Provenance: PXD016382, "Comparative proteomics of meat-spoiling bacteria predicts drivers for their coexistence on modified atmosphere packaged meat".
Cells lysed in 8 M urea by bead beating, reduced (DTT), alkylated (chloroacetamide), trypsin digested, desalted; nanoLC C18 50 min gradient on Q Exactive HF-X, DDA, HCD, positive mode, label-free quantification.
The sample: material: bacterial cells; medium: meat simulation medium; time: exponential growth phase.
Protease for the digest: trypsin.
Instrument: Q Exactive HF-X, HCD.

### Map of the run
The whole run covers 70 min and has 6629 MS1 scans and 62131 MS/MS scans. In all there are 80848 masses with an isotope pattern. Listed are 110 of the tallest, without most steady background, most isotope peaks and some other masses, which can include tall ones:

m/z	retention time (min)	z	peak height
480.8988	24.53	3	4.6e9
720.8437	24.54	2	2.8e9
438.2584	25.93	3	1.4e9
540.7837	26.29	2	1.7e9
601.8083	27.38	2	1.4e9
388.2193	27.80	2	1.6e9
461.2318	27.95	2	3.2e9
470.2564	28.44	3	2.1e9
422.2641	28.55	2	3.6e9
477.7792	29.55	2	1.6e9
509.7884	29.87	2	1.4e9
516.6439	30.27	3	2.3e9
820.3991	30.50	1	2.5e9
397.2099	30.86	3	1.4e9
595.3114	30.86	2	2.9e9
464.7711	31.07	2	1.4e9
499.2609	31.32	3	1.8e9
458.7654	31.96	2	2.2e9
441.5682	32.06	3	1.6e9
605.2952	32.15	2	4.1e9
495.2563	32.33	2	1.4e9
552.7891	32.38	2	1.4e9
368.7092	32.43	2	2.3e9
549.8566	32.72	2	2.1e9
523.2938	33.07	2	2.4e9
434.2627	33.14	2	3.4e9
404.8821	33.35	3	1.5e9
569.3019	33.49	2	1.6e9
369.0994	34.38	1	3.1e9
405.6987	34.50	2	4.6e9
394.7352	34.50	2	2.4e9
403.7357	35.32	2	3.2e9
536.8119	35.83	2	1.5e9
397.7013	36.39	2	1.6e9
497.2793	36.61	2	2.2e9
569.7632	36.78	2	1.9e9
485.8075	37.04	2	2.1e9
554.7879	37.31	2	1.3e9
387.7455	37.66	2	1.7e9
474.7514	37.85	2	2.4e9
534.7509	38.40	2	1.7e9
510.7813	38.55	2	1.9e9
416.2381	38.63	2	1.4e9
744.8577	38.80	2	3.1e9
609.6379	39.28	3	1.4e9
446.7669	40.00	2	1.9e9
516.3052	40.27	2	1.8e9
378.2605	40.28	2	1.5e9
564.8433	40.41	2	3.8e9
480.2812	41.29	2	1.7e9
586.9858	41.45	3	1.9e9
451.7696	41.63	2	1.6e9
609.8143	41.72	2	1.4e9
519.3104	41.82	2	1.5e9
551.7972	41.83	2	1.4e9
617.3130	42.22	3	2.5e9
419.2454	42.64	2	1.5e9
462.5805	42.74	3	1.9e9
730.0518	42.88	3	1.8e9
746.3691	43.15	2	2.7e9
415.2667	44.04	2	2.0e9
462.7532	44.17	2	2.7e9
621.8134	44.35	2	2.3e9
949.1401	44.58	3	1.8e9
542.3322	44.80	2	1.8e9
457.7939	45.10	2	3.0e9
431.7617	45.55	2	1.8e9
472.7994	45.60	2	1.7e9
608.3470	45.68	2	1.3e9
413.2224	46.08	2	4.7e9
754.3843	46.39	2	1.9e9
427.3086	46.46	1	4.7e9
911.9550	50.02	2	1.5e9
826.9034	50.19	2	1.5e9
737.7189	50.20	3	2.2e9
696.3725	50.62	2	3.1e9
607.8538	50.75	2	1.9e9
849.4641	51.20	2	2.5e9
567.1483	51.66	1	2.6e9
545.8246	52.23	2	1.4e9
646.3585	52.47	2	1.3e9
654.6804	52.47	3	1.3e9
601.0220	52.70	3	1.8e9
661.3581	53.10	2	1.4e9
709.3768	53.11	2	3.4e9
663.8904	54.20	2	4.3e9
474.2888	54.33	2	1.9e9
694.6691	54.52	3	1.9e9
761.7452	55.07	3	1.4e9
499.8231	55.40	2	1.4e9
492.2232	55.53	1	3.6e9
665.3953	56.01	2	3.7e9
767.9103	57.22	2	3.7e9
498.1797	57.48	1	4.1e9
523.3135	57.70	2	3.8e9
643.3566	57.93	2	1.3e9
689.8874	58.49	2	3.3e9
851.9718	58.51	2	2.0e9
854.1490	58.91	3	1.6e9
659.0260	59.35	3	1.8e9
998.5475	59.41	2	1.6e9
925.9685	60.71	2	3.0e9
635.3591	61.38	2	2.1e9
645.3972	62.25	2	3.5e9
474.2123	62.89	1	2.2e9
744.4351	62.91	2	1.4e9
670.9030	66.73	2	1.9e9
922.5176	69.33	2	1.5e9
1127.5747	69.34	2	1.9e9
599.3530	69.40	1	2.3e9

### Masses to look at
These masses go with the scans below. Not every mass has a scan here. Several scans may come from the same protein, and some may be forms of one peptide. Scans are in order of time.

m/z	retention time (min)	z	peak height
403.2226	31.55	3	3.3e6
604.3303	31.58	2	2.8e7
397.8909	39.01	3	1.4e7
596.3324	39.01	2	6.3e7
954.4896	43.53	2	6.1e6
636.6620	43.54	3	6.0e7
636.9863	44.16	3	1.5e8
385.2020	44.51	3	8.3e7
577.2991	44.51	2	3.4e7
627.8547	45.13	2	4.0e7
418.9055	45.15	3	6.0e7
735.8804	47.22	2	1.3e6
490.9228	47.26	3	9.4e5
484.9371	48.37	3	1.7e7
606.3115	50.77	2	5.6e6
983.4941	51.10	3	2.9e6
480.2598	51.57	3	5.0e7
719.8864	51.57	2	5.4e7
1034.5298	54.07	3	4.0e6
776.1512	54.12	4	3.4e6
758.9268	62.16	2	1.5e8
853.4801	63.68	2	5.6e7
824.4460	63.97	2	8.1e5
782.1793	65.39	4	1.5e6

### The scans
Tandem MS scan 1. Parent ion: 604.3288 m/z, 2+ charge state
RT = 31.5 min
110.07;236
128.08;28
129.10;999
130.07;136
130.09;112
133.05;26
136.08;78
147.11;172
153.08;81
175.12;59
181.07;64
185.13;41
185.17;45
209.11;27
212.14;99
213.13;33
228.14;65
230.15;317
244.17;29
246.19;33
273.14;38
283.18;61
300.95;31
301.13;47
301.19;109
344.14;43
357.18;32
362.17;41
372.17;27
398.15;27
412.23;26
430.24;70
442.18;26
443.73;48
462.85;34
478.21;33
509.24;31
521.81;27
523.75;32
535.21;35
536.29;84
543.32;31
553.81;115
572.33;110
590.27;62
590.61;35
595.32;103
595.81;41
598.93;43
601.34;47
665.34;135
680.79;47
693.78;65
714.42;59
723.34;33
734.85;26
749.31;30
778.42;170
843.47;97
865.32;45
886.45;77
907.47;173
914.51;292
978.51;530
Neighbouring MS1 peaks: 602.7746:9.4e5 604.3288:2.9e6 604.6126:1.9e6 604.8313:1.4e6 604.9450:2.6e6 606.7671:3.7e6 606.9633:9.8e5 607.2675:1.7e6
Interpreted peaks: 978.51 [y8], 230.15 [b2], 914.51 [y8-64], 907.47 [y7], 778.42 [y6], 665.34 [y5], 553.81 [y9^2], 572.33 [precursor-64^2], 301.19 [b3], 595.32 [precursor-18^2], 212.14 [b2-18], 843.47 [y7-64], 536.29 [y4], 430.24 [b4], 283.18 [b3-18], 714.42 [y6-64], 175.12 [y1], 601.34 [y5-64], 595.81 [precursor-17^2], 213.13 [b2-17], 543.32 [b5], 521.81 [y9-64^2], 412.23 [b4-18]
Leading candidate: TKAELETM[Oxidation]IR
Confidence in the match: confident, 99%

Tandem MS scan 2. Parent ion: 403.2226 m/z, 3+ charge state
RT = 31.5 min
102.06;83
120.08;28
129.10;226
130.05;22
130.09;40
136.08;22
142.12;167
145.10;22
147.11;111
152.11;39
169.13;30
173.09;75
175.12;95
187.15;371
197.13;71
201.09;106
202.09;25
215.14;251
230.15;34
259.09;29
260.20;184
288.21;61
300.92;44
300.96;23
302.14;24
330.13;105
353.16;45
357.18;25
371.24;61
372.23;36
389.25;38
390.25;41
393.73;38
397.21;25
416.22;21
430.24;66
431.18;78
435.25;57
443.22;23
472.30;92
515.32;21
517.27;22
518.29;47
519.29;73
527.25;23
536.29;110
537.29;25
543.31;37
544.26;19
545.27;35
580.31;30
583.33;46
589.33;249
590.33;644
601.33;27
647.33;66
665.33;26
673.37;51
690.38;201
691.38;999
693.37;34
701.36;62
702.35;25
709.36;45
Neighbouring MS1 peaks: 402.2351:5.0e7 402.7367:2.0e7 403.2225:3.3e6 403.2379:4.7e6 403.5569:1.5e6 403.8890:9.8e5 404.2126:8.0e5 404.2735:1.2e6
The same neutral mass as scan 1, in a different charge state and at about the same time. The peaks in common include scan 1's b2, b4, b5, y1, y4 and y5.
Interpreted peaks: 536.29 [y4], 175.12 [y1], 472.30 [y4-64], 102.06 [E immonium], 430.24 [b4], 647.33 [y5-18], 288.21 [y2], 435.25 [y3], 518.29 [y4-18], 543.31 [b5], 230.15 [b2], 665.33 [y5], 397.21 [precursor-18^3], 517.27 [b9^2]
Leading candidate: TKAELETM[Oxidation]IR
Confidence in the match: fairly confident, 90%

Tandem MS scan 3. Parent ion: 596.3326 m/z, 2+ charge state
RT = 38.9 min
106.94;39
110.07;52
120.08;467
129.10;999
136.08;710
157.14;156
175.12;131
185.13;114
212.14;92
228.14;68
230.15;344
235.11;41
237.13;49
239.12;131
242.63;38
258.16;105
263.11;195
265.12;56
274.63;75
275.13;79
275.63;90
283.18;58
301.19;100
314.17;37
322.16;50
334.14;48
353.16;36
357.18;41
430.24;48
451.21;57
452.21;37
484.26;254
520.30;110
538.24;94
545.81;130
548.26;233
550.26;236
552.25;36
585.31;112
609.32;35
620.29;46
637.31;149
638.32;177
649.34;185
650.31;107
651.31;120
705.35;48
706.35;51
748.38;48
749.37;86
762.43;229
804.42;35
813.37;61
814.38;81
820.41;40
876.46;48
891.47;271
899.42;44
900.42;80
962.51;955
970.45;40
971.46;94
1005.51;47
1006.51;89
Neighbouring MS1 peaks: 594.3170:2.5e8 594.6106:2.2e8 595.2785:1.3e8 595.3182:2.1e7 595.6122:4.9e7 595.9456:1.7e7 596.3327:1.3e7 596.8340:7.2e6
Against scan 1, this peptide measures about 15.99 Da lighter. The peaks in common include scan 1's b2, b3, b4 and y1. Shifted by that mass: that scan's y4 to 520.30, y5 to 649.34, y6 to 762.43, y7 to 891.47, y8 to 962.51.
Interpreted peaks: 962.51 [y8], 230.15 [b2], 891.47 [y7], 762.43 [y6], 649.34 [y5], 175.12 [y1], 545.81 [y9^2], 520.30 [y4], 301.19 [b3], 212.14 [b2-18], 283.18 [b3-18], 430.24 [b4], 314.17 [int AEL]
Leading candidate: TKAELETMIR
Confidence in the match: confident, 99%

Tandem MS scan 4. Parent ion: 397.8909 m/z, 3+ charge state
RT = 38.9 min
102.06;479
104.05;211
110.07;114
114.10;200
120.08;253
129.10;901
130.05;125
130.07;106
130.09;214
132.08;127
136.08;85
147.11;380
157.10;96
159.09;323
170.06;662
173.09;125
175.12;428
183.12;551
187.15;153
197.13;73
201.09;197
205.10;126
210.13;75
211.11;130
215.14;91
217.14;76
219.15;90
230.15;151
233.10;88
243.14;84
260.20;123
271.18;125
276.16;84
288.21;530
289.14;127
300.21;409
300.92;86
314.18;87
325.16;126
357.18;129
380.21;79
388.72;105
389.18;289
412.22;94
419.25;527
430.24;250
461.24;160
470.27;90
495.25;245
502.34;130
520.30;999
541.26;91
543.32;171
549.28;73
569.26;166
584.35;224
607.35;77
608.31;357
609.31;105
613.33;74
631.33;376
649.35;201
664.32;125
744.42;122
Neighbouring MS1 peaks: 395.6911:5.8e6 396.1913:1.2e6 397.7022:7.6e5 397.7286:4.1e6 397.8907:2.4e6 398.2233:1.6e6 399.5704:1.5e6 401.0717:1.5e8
Same neutral mass as scan 3, at another charge and at about the same time. Recurring here: scan 3's b2, b4, y1, y4 and y5.
Interpreted peaks: 520.30 [y4], 288.21 [y2], 419.25 [y3], 102.06 [E immonium], 175.12 [y1], 631.33 [y5-18], 430.24 [b4], 104.05 [M immonium], 649.35 [y5], 543.32 [b5], 230.15 [b2], 271.18 [y2-17], 744.42 [y6-18], 412.22 [b4-18], 314.18 [int AEL], 210.13 [y3^2]
Leading candidate: TKAELETMIR
Confidence in the match: confident, 99%

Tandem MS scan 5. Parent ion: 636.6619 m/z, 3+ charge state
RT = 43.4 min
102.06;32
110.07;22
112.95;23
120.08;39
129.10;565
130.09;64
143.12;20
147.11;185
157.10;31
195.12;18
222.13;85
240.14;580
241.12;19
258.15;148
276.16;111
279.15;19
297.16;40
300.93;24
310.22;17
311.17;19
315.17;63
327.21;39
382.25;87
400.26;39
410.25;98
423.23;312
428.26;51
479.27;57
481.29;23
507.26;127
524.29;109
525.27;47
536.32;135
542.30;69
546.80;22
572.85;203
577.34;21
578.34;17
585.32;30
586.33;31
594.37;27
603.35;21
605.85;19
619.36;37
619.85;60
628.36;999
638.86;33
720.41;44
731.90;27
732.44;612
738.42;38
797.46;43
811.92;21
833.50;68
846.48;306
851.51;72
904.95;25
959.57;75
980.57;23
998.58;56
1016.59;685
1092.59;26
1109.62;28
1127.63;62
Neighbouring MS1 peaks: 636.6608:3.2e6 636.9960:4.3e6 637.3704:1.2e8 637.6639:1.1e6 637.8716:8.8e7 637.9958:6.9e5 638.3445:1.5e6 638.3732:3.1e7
Interpreted peaks: 129.10 [a2], 147.11 [y1], 258.15 [a3], 130.09 [y1-17], 797.46 [y8], 638.86 [y13^2], 102.06 [E immonium], 157.10 [b2], 731.90 [y14^2], 1092.59 [y11], 904.95 [y17^2], 546.80 [y11^2], 110.07 [H immonium], 603.35 [y12^2], 811.92 [y15^2]
Leading candidate: VGEC[Carbamidomethyl]WAISAHPNGPSVVK
Confidence in the match: confident, 99%
Probably mixed in: EKGLNPVIFEK, 2+, precursor 637.37. Ions: 276.16 [y2], 315.17 [b3], 423.23 [y3], 428.26 [b4], 536.32 [y4], 542.30 [b5], 732.44 [y6], 738.42 [b7], 846.48 [y7], 851.51 [b8], 959.57 [y8], 998.58 [b9], 1016.59 [y9], 1127.63 [b10]

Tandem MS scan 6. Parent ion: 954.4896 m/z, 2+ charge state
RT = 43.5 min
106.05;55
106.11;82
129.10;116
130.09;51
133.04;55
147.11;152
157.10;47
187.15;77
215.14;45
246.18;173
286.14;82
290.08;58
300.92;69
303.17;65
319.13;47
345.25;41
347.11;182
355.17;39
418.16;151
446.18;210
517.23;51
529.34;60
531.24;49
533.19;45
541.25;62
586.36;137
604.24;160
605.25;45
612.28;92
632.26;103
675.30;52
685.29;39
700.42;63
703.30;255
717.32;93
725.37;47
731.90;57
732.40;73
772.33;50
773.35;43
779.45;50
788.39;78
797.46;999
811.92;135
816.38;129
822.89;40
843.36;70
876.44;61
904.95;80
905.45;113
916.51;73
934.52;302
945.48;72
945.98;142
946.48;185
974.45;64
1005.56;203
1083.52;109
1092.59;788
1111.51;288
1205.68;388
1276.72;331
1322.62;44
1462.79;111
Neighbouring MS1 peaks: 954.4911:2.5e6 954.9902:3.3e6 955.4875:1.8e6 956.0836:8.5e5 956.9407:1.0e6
Same neutral mass as scan 5, in a different charge state and at about the same time. Shared peaks include that scan's b2, y1, y8, y11, y14^2, y15^2 and y17^2.
Interpreted peaks: 797.46 [y8], 1092.59 [y11], 1205.68 [y12], 1276.72 [y13], 934.52 [y9], 1111.51 [b10], 703.30 [b6], 446.18 [b4], 1005.56 [y10], 946.48 [precursor-17^2 M+1], 347.11 [int GEC[Carbamidomethyl]], 246.18 [y2], 147.11 [y1], 418.16 [int C[Carbamidomethyl]WA], 945.98 [precursor-17^2], 586.36 [y6], 811.92 [y15^2], 816.38 [b7], 129.10 [a2], 1462.79 [y14], 1083.52 [a10], 632.26 [b5], 286.14 [b3], 904.95 [y17^2], 788.39 [a7], 916.51 [y9-18], 732.40 [y14^2 M+1], 945.48 [precursor-18^2], 974.45 [b9], 876.44 [y16^2], 529.34 [y5], 290.08 [int EC[Carbamidomethyl]], 731.90 [y14^2], 133.04 [C(cam) immonium], 675.30 [a6], 130.09 [y1-17], 779.45 [y8-18], 531.24 [int C[Carbamidomethyl]WAI], 157.10 [b2], 533.19 [int GEC[Carbamidomethyl]W], 1322.62 [b12], 773.35 [b15-18^2], 345.25 [y3], 822.89 [b16-18^2]
Leading candidate: VGEC[Carbamidomethyl]WAISAHPNGPSVVK
Confidence in the match: confident, 99%

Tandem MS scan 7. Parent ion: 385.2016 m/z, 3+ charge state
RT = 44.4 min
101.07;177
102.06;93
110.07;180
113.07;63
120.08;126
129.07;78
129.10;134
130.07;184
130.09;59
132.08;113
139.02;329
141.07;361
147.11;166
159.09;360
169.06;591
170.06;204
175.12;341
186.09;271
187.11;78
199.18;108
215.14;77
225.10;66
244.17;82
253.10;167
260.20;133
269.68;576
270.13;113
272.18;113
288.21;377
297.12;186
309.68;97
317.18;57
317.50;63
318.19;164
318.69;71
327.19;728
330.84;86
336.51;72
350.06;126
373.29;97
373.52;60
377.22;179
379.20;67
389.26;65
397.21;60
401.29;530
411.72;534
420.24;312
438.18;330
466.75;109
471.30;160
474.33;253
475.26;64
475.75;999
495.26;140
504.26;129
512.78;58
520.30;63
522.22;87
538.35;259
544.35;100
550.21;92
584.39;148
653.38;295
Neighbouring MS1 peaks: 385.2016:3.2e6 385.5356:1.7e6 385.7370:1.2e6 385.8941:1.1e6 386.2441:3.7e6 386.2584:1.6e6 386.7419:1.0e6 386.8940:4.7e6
Interpreted peaks: 475.75 [y7-17^2], 327.19 [y5^2], 169.06 [b2-18], 269.68 [y4^2], 411.72 [y6-17^2], 401.29 [y3], 288.21 [y2], 159.09 [W immonium], 175.12 [y1], 420.24 [y6^2], 653.38 [y5], 186.09 [int GQ], 538.35 [y4], 297.12 [b3-18], 110.07 [H immonium], 101.07 [Q immonium], 253.10 [int DH], 318.19 [y5-18^2], 504.26 [y8-17^2], 102.06 [a1], 225.10 [int DH-28], 475.26 [y7-18^2], 512.78 [y8^2]
Leading candidate: EGQWDHLLR
Confidence in the match: confident, 99%

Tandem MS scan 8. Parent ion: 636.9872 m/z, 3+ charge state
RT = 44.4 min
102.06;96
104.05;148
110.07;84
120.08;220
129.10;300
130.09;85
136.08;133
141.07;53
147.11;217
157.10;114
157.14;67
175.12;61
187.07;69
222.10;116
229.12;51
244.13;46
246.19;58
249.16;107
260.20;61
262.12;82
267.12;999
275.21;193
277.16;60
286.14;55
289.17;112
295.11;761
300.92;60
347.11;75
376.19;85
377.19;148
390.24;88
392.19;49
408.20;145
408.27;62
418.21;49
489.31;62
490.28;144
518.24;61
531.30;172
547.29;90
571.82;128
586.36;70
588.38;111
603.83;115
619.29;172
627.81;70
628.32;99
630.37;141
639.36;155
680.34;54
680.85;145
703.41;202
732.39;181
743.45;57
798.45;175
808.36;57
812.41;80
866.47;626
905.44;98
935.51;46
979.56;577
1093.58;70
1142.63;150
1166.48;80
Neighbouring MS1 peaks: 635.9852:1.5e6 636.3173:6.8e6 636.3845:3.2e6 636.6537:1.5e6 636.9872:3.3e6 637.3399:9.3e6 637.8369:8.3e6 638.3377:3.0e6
Compared with scan 6, the neutral mass is about 0.98 Da heavier. Shared peaks include scan 6's b2, b3, y1, y2 and y6. Moved by the same mass, divided by the ion's charge: scan 6's y8 to 798.45, y9 to 935.51, y11 to 1093.58, y14^2 to 732.39, y15^2 to 812.41.
Interpreted peaks: 129.10 [a2], 147.11 [y1], 732.39 [y14^2], 798.45 [y8], 639.36 [y13^2], 603.83 [y12^2], 157.10 [b2], 905.44 [y17^2], 102.06 [E immonium], 547.29 [y11^2], 130.09 [y1-17], 110.07 [H immonium], 812.41 [y15^2], 347.11 [int GEC[Carbamidomethyl]], 586.36 [y6], 1093.58 [y11], 246.19 [y2], 286.14 [b3], 935.51 [y9]
Leading candidate: VGEC[Carbamidomethyl]WAISAHPN[Deamidated]GPSVVK
Confidence in the match: fairly confident, 95%

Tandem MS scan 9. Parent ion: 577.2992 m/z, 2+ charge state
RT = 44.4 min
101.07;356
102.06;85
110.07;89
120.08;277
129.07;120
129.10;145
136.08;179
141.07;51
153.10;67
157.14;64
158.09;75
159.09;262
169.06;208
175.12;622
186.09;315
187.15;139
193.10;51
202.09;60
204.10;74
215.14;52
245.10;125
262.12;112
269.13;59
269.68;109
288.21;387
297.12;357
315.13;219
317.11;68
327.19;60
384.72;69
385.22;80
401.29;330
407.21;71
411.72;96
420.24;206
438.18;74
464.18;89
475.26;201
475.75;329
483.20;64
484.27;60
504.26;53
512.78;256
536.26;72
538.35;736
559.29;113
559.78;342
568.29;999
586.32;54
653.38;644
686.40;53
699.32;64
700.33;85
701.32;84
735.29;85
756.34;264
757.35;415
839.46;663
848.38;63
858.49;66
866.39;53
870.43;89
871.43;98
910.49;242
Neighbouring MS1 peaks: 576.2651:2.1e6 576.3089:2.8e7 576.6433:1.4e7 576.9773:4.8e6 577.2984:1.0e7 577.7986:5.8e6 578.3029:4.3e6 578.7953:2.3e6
The same neutral mass as scan 7, in a different charge state and at about the same time. Recurring here: scan 7's y2, y3, y4, y4^2, y5, y5^2, y6^2 and y8^2.
Interpreted peaks: 568.29 [precursor-18^2], 538.35 [y4], 839.46 [y6], 653.38 [y5], 175.12 [y1], 288.21 [y2], 297.12 [b3-18], 101.07 [Q immonium], 401.29 [y3], 475.75 [y7-17^2], 186.09 [int GQ], 159.09 [W immonium], 512.78 [y8^2], 315.13 [b3], 169.06 [b2-18], 420.24 [y6^2], 475.26 [y7-18^2], 269.68 [y4^2], 411.72 [y6-17^2], 110.07 [H immonium], 102.06 [a1], 735.29 [b6-18], 158.09 [y1-17], 483.20 [b4-18], 848.38 [b7-18], 484.27 [y7^2], 327.19 [y5^2], 866.39 [b7], 504.26 [y8-17^2]
Leading candidate: EGQWDHLLR
Confidence in the match: confident, 99%

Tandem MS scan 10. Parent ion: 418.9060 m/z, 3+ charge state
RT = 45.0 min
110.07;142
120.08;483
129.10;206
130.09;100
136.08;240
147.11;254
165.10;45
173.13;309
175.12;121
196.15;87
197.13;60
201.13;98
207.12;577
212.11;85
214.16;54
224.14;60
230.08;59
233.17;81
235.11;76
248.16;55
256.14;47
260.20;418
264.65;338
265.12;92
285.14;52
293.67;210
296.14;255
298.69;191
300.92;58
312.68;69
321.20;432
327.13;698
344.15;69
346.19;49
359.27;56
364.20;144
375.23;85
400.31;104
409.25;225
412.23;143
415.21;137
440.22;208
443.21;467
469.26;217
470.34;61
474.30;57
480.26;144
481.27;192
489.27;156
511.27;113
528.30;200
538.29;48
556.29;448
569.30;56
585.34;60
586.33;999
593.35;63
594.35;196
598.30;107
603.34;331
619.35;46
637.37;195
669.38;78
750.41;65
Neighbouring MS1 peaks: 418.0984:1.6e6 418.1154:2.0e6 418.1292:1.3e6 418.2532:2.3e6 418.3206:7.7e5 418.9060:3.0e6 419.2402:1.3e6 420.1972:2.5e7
Interpreted peaks: 586.33 [y5], 327.13 [int PND], 120.08 [F immonium], 443.21 [b4], 556.29 [b5], 260.20 [y2], 296.14 [b3], 147.11 [y1], 293.67 [y5^2], 440.22 [int LPND], 129.10 [y1-18], 528.30 [a5], 489.27 [y4], 110.07 [H immonium], 415.21 [a4], 130.09 [y1-17], 375.23 [y3], 669.38 [b6], 569.30 [y5-17], 538.29 [b5-18]
Leading candidate: GTHFILPNDIK
Confidence in the match: confident, 99%

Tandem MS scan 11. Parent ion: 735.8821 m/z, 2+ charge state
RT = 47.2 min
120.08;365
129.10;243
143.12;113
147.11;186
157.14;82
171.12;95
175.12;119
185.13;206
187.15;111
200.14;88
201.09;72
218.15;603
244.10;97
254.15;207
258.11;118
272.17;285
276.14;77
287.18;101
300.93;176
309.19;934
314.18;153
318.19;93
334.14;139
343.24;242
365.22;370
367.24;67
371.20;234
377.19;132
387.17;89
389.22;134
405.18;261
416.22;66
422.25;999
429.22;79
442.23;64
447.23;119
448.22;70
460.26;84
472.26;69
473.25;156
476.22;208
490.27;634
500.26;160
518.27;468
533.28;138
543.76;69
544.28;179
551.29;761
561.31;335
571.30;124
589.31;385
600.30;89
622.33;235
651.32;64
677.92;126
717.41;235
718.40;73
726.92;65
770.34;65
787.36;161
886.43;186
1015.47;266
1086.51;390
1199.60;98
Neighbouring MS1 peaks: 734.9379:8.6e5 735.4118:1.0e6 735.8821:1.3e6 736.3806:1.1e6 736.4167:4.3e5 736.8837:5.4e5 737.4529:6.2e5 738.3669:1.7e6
Interpreted peaks: 1086.51 [y8], 272.17 [b3], 1015.47 [y7], 254.15 [b3-18], 886.43 [y6], 787.36 [y5], 175.12 [y1], 143.12 [a2], 1199.60 [y9], 171.12 [b2], 600.30 [y9^2], 543.76 [y8^2], 367.24 [b4-18], 770.34 [y5-17]
Leading candidate: GLTLAEVW[Dioxidation]EQHR
Confidence in the match: fairly confident, 85%

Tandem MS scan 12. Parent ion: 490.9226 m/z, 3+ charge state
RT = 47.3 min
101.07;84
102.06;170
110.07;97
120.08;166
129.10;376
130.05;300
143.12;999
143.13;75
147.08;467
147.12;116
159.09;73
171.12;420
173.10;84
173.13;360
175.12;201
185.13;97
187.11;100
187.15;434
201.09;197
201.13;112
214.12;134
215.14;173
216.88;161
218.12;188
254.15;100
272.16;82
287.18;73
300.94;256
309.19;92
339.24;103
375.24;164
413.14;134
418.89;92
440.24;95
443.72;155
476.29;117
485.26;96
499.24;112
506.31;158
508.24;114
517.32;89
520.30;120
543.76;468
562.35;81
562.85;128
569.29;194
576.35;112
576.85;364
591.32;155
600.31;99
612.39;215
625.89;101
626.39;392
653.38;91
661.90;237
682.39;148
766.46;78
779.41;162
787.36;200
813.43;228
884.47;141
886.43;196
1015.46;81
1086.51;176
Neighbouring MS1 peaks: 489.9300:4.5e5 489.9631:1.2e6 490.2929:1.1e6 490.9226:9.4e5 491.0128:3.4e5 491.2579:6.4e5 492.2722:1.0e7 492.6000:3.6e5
The same neutral mass as scan 11, at another charge and at about the same time. The peaks in common include that scan's b2, b3, y1, y5, y6, y8, y8^2 and y9^2.
Interpreted peaks: 143.12 [a2], 543.76 [y8^2], 171.12 [b2], 175.12 [y1], 787.36 [y5], 886.43 [y6], 569.29 [y4], 1086.51 [y8], 102.06 [E immonium], 443.72 [y6^2], 884.47 [b8-18], 508.24 [y7^2], 499.24 [y7-18^2], 254.15 [b3-18], 600.31 [y9^2], 110.07 [H immonium], 440.24 [y3], 101.07 [Q immonium], 272.16 [b3], 159.09 [W immonium]
Leading candidate: GLTLAEVW[Dioxidation]EQHR
Confidence in the match: fairly confident, 90%

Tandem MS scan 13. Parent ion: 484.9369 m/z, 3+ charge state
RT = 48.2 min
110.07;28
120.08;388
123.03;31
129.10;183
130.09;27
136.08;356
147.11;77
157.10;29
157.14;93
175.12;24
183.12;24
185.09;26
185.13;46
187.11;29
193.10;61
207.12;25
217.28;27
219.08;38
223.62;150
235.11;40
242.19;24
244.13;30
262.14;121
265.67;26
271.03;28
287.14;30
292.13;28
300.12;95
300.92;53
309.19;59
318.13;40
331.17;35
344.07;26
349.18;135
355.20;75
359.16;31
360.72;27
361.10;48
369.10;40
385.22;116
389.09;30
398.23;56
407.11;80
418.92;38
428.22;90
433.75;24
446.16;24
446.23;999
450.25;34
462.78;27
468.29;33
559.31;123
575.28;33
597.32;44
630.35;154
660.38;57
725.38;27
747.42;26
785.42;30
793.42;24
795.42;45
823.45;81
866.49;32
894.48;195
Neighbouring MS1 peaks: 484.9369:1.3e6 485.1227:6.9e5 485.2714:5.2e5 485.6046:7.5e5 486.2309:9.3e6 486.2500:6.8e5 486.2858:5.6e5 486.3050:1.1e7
Interpreted peaks: 446.23 [y4], 120.08 [F immonium], 136.08 [Y immonium], 894.48 [b8], 129.10 [y1-18], 630.35 [y6], 223.62 [y4^2], 349.18 [y3], 559.31 [y5], 262.14 [y2], 300.12 [int PSD], 157.14 [int AI-28], 428.22 [y4-18], 823.45 [b7], 147.11 [y1], 660.38 [b6], 185.13 [int AI], 235.11 [int YA], 331.17 [y3-18], 866.49 [a8], 244.13 [y2-18], 157.10 [int PS-28], 292.13 [int GYA], 130.09 [y1-17], 185.09 [int PS], 207.12 [int YA-28], 242.19 [b2], 793.42 [y7]
Leading candidate: LKDVFGYAIPSDK
Confidence in the match: confident, 99%

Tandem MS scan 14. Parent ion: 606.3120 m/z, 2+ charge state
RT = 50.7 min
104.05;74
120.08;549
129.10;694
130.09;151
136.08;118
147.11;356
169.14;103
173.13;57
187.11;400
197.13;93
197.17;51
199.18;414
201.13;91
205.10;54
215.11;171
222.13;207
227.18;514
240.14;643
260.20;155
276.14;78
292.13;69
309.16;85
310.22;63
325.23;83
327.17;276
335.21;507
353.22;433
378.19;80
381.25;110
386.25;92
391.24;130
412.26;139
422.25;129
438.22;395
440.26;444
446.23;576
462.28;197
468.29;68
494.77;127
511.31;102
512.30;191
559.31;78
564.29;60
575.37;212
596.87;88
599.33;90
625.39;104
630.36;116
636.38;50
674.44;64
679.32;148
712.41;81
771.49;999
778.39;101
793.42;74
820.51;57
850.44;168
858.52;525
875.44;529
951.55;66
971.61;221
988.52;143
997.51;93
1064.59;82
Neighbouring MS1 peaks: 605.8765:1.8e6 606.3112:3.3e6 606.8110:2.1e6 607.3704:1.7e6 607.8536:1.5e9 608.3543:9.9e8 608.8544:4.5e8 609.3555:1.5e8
Relative to scan 13, this peptide measures about 241.18 Da lighter. Recurring here: that scan's y1, y4, y5, y6 and y7.
Interpreted peaks: 129.10 [y1-18], 446.23 [y4], 120.08 [F immonium], 187.11 [a2], 147.11 [y1], 215.11 [b2], 850.44 [y8], 130.09 [y1-17], 136.08 [Y immonium], 630.36 [y6], 997.51 [y9], 559.31 [y5], 793.42 [y7], 292.13 [int GYA]
Leading candidate: DVFGYAIPSDK
Confidence in the match: confident, 99%

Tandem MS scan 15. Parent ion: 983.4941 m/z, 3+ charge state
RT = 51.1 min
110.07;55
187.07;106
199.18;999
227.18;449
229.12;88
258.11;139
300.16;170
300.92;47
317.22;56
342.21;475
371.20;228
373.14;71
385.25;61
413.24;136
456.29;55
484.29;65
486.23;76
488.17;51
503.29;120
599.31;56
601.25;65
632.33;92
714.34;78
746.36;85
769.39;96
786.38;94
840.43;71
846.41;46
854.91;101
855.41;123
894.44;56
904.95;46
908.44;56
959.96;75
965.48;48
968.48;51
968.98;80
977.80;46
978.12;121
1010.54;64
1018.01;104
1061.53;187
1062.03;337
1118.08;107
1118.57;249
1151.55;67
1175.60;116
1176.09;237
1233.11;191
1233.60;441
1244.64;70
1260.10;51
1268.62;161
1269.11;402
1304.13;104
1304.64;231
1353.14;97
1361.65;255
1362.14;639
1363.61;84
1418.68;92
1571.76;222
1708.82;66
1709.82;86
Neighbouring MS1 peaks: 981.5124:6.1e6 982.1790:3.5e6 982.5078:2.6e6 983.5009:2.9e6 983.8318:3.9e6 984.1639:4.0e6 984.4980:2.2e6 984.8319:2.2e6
Interpreted peaks: 199.18 [a2], 1362.14 [y26^2 M+1], 342.21 [b3], 227.18 [b2], 1233.60 [y23^2 M+1], 1062.03 [y20^2 M+1], 1361.65 [y26^2], 1304.64 [y25^2 M+1], 371.20 [int LDAA], 1571.76 [y15], 1233.11 [y23^2], 1061.53 [y20^2], 300.16 [int LDA], 1268.62 [y24^2], 258.11 [int DAA], 413.24 [b4], 855.41 [y16^2 M+1], 503.29 [y5], 1118.08 [y21^2], 187.07 [int DA], 1304.13 [y25^2], 1018.01 [y19^2], 854.91 [y16^2], 1353.14 [y26-17^2], 769.39 [y7], 786.38 [y15^2], 632.33 [y6], 229.12 [int LD], 1709.82 [y16 M+1], 968.98 [y18^2 M+1], 714.34 [b7], 959.96 [y18-17^2], 373.14 [int DAAD], 840.43 [y8], 1244.64 [y12], 1708.82 [y16], 484.29 [b5], 1010.54 [y10], 385.25 [a4], 317.22 [y3], 599.31 [b6], 110.07 [H immonium], 456.29 [a5], 1260.10 [y24-17^2], 968.48 [y18^2]
Leading candidate: ILDAADDLSVQVHPDDAYGLAHEGELGK
Confidence in the match: confident, 99%

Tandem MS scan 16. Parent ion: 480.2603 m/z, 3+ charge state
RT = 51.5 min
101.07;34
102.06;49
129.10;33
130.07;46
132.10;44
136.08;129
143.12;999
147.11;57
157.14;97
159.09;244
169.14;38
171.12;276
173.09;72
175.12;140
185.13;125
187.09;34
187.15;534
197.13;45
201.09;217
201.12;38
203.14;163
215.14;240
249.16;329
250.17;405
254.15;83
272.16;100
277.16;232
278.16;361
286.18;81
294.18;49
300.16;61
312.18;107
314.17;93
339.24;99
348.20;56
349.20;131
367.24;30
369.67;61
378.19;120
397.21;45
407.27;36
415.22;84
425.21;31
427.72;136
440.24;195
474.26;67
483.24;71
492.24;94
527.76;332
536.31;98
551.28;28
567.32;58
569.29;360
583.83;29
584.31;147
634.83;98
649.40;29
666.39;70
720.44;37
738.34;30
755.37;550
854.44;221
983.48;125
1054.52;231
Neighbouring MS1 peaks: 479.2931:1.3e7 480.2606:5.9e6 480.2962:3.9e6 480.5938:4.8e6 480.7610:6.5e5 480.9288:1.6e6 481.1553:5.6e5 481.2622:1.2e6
Relative to scan 12, the neutral mass is about 31.99 Da lighter. The peaks in common include scan 12's b2, b3, y1, y3 and y4. Moved by the same mass, divided by the ion's charge: that scan's y5 to 755.37, y6 to 854.44, y6^2 to 427.72, y7^2 to 492.24, y8 to 1054.52.
Interpreted peaks: 143.12 [a2], 755.37 [y5], 187.15 [int LT-28], 569.29 [y4], 527.76 [y8^2], 171.12 [b2], 159.09 [W immonium], 215.14 [int LT], 1054.52 [y8], 854.44 [y6], 201.09 [int AE], 440.24 [y3], 584.31 [y9^2], 175.12 [y1], 427.72 [y6^2], 983.48 [y7], 185.13 [int LA], 378.19 [y5^2], 312.18 [y2], 272.16 [b3], 634.83 [y10^2], 157.14 [int LA-28], 492.24 [y7^2], 314.17 [int LAE], 415.22 [int TLAE], 254.15 [b3-18], 286.18 [int TLA], 173.09 [int AE-28], 483.24 [y7-18^2], 666.39 [b7-18], 474.26 [precursor-18^3], 300.16 [int AEV], 369.67 [y5-17^2], 567.32 [b6-18], 102.06 [E immonium], 197.13 [int LT-18], 101.07 [Q immonium], 738.34 [y5-17], 367.24 [b4-18], 551.28 [y4-18]
Leading candidate: GLTLAEVWEQHR
Confidence in the match: confident, 99%

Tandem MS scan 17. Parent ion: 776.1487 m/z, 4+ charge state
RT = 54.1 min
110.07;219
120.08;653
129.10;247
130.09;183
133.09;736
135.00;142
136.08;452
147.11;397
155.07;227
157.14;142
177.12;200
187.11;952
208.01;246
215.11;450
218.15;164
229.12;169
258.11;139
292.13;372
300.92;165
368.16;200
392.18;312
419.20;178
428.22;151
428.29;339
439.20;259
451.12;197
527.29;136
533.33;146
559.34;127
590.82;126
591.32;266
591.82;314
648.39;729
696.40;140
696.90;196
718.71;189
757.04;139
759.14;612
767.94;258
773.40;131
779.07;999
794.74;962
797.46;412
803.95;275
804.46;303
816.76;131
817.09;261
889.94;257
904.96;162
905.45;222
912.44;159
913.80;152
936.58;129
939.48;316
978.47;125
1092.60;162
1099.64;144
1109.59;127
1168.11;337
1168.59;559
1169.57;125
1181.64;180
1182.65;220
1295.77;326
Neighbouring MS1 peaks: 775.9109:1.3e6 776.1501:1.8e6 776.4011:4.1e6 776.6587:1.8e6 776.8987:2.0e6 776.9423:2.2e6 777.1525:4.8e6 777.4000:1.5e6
Interpreted peaks: 779.07 [y22^3], 187.11 [a2], 120.08 [F immonium], 136.08 [Y immonium], 215.11 [b2], 797.46 [y8], 147.11 [y1], 292.13 [int GYA], 1168.11 [y22^2], 817.09 [y23^3 M+1], 439.20 [int FGYA], 129.10 [y1-18], 905.45 [y17^2 M+1], 110.07 [H immonium], 368.16 [int FGY], 130.09 [y1-17], 419.20 [b4], 1092.60 [y11], 904.96 [y17^2], 913.80 [y26^3], 428.22 [int PSDK], 527.29 [int PSDKV], 816.76 [y23^3]
Leading candidate: DVFGYAIPSDKVGEC[Carbamidomethyl]WAISAHPNGPSVVK as its M+1 isotope
Confidence in the match: fairly confident, 90%

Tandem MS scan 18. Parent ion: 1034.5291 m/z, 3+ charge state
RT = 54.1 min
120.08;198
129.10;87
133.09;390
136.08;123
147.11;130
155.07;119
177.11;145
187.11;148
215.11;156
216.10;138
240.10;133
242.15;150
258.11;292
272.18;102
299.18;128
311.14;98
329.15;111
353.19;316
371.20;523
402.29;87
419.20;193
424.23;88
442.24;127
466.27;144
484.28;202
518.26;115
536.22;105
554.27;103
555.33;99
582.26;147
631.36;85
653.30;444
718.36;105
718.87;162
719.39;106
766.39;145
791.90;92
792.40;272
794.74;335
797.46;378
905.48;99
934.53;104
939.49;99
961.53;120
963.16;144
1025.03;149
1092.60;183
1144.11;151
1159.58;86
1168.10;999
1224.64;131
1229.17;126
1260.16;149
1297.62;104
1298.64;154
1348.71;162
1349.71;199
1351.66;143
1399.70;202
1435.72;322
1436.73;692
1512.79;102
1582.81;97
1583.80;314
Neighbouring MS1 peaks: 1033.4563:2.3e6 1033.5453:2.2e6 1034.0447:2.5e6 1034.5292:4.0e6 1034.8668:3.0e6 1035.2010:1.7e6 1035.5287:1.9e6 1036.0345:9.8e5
Interpreted peaks: 1168.10 [y22^2], 653.30 [b6], 797.46 [y8], 120.08 [F immonium], 419.20 [b4], 1092.60 [y11], 215.11 [b2], 1260.16 [y24^2], 187.11 [a2], 582.26 [b5], 766.39 [b7], 1224.64 [y23^2], 147.11 [y1], 136.08 [Y immonium], 934.53 [y9], 554.27 [a5], 129.10 [y1-18], 1159.58 [y22-17^2]
Leading candidate: DVFGYAIPSDKVGEC[Carbamidomethyl]WAISAHPNGPSVVK as its M+1 isotope
Confidence in the match: fairly confident, 90%

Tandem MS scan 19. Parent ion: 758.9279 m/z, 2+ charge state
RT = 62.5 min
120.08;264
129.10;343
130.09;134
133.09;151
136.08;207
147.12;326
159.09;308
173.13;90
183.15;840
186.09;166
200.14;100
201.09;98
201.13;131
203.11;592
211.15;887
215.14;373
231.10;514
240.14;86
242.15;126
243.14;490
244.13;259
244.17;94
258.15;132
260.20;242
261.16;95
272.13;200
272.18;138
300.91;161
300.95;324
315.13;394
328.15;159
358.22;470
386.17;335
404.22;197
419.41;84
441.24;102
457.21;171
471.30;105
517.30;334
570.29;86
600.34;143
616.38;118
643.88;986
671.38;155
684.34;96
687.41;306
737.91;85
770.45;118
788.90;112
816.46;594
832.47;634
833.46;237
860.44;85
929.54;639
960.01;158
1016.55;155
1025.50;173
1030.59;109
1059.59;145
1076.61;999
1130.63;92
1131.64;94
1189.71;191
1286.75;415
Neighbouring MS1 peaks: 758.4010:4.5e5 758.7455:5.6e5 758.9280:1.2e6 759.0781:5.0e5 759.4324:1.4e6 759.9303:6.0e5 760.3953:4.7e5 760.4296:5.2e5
Interpreted peaks: 1076.61 [y9], 643.88 [y11^2], 211.15 [int PL], 183.15 [int PL-28], 929.54 [y8], 816.46 [y7], 203.11 [a2], 231.10 [b2], 243.14 [int LE], 358.22 [int PLF], 1286.75 [y11], 215.14 [int LE-28], 129.10 [y1-18], 517.30 [y4], 147.12 [y1], 687.41 [y6], 120.08 [F immonium], 404.22 [y3], 328.15 [b3], 671.38 [int PLFLEA], 1059.59 [y9-17], 130.09 [y1-17], 258.15 [y2-18], 242.15 [int LQ], 616.38 [y5], 471.30 [int PLFL], 441.24 [b4], 201.09 [int EA], 261.16 [int LF]
Leading candidate: TEPLFLEAVLQEK
Confidence in the match: confident, 99%

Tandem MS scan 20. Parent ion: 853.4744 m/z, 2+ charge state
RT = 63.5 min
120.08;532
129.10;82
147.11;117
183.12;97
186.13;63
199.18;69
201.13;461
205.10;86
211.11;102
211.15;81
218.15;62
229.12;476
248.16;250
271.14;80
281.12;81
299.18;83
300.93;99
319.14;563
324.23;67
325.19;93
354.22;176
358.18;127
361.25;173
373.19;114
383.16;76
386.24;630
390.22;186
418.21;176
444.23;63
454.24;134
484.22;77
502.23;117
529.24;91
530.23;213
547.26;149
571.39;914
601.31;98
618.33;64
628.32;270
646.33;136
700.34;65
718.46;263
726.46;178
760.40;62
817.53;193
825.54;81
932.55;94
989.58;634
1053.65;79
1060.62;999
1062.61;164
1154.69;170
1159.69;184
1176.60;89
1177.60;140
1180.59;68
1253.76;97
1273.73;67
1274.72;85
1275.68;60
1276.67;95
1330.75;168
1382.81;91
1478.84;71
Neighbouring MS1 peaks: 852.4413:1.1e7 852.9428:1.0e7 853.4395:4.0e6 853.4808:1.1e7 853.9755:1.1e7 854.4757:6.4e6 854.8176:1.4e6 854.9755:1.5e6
Interpreted peaks: 1060.62 [y10], 571.39 [y5], 989.58 [y9], 319.14 [int FGN], 120.08 [F immonium], 229.12 [b2], 201.13 [a2], 628.32 [b6-18], 718.46 [y6], 248.16 [y2], 530.23 [b5-17], 817.53 [y7], 1159.69 [y11], 418.21 [int VFGN], 361.25 [y3], 1330.75 [y13], 547.26 [b5], 646.33 [b6], 358.18 [b3-18], 147.11 [y1], 211.11 [b2-18], 932.55 [y8], 529.24 [b5-18], 205.10 [int FG], 1274.72 [y12 M+1], 129.10 [y1-18], 211.15 [int PL], 271.14 [int GNV], 324.23 [int PLL], 1273.73 [y12], 700.34 [b7-17], 618.33 [a6]
Leading candidate: EVFGNVAGDVFPLLTK
Confidence in the match: confident, 99%
Probably mixed in: NPLEVTDLVPEVIIR, 2+, precursor 854.00. Ions: 325.19 [b3], 454.24 [b4], 726.46 [y6], 1154.69 [y10], 1253.76 [y11], 1382.81 [y12]

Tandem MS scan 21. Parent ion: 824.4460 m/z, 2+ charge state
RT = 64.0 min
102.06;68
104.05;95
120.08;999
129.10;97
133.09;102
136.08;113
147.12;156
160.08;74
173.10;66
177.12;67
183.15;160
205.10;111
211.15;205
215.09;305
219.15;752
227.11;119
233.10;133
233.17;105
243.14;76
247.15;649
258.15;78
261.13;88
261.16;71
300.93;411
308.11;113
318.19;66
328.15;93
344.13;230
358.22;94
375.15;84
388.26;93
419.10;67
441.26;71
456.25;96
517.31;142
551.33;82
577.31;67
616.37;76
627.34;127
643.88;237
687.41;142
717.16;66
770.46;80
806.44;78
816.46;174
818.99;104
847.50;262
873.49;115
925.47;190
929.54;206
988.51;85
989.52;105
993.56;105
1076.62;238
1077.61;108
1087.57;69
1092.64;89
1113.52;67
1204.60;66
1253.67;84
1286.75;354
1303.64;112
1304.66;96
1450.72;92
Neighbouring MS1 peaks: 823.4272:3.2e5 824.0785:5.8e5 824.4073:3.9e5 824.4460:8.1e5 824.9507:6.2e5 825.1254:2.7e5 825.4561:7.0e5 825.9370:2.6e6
Compared with scan 19, the neutral mass is about 131.04 Da heavier. Recurring here: scan 19's y4, y5, y6, y7, y8, y9, y11 and y11^2.
Interpreted peaks: 120.08 [F immonium], 1286.75 [y11], 215.09 [b2-18], 1076.62 [y9], 643.88 [y11^2], 344.13 [b3-18], 929.54 [y8], 816.46 [y7], 147.12 [y1], 517.31 [y4], 687.41 [y6], 233.10 [b2], 205.10 [a2], 129.10 [y1-18], 104.05 [M immonium], 358.22 [int PLF], 328.15 [int TEP], 258.15 [y2-18], 616.37 [y5], 102.06 [E immonium]
Leading candidate: MTEPLFLEAVLQEK
Confidence in the match: confident, 99%

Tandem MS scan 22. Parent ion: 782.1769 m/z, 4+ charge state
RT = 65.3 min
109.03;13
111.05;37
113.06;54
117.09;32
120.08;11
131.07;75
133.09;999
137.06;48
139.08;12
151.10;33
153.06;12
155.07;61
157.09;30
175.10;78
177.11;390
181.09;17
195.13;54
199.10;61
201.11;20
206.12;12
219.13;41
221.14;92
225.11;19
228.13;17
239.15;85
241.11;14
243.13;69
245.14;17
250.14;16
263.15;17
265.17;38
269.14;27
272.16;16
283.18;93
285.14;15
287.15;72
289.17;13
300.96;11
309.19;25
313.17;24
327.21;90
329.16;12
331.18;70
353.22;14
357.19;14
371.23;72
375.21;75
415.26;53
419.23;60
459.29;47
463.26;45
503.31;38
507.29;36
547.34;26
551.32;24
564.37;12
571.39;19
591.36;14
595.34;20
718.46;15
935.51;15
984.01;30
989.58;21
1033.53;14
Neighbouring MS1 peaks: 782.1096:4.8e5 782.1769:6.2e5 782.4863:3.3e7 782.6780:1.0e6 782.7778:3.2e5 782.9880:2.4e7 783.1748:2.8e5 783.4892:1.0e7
Against scan 20, this peptide measures about 1419.74 Da heavier. Shared peaks include scan 20's y5, y6 and y9.
Interpreted peaks: 984.01 [b17^2], 989.58 [y9], 571.39 [y5], 718.46 [y6], 1033.53 [b18^2], 120.08 [F immonium]
Leading candidate: GLTLAEVWEQHREVFGNVAGDVFPLLTK
Confidence in the match: tentative, 60%

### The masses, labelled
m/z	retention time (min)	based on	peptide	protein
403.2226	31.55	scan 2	TKAELETM[Oxidation]IR	manA
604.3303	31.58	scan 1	TKAELETM[Oxidation]IR	manA
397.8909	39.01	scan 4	TKAELETMIR	manA
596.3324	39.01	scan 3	TKAELETMIR	manA
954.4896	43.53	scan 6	VGEC[Carbamidomethyl]WAISAHPNGPSVVK	manA
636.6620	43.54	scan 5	VGEC[Carbamidomethyl]WAISAHPNGPSVVK	manA
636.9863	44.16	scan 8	VGEC[Carbamidomethyl]WAISAHPN[Deamidated]GPSVVK	manA
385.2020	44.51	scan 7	EGQWDHLLR	manA
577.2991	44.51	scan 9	EGQWDHLLR	manA
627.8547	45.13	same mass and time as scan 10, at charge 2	GTHFILPNDIK	manA
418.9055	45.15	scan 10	GTHFILPNDIK	manA
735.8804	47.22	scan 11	GLTLAEVW[Dioxidation]EQHR	manA
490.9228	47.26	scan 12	GLTLAEVW[Dioxidation]EQHR	manA
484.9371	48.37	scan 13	LKDVFGYAIPSDK	manA
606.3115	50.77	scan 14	DVFGYAIPSDK	manA
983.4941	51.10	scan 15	ILDAADDLSVQVHPDDAYGLAHEGELGK	manA
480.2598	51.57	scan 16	GLTLAEVWEQHR	manA
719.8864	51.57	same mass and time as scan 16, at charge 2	GLTLAEVWEQHR	manA
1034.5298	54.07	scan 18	DVFGYAIPSDKVGEC[Carbamidomethyl]WAISAHPNGPSVVK as its M+1 isotope	manA
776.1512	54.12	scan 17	DVFGYAIPSDKVGEC[Carbamidomethyl]WAISAHPNGPSVVK as its M+1 isotope	manA
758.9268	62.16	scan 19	TEPLFLEAVLQEK	manA
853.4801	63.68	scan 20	EVFGNVAGDVFPLLTK	manA
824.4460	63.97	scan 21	MTEPLFLEAVLQEK	manA
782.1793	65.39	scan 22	GLTLAEVWEQHREVFGNVAGDVFPLLTK (uncertain)	manA, if the peptide is right

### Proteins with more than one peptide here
- Scans 1, 2, 3, 4, 5, 6, 7, 8, 9, 10, 11, 12, 13, 14, 15, 16, 17, 18, 19, 20 and 21: 12 peptides of Mannose-6-phosphate isomerase (manA, A0AAW9JL77). These scans cover residues 1-14, 21-51, 57-112, 135-153 and 290-300 of its 320 residues. Scan 22 may belong here too.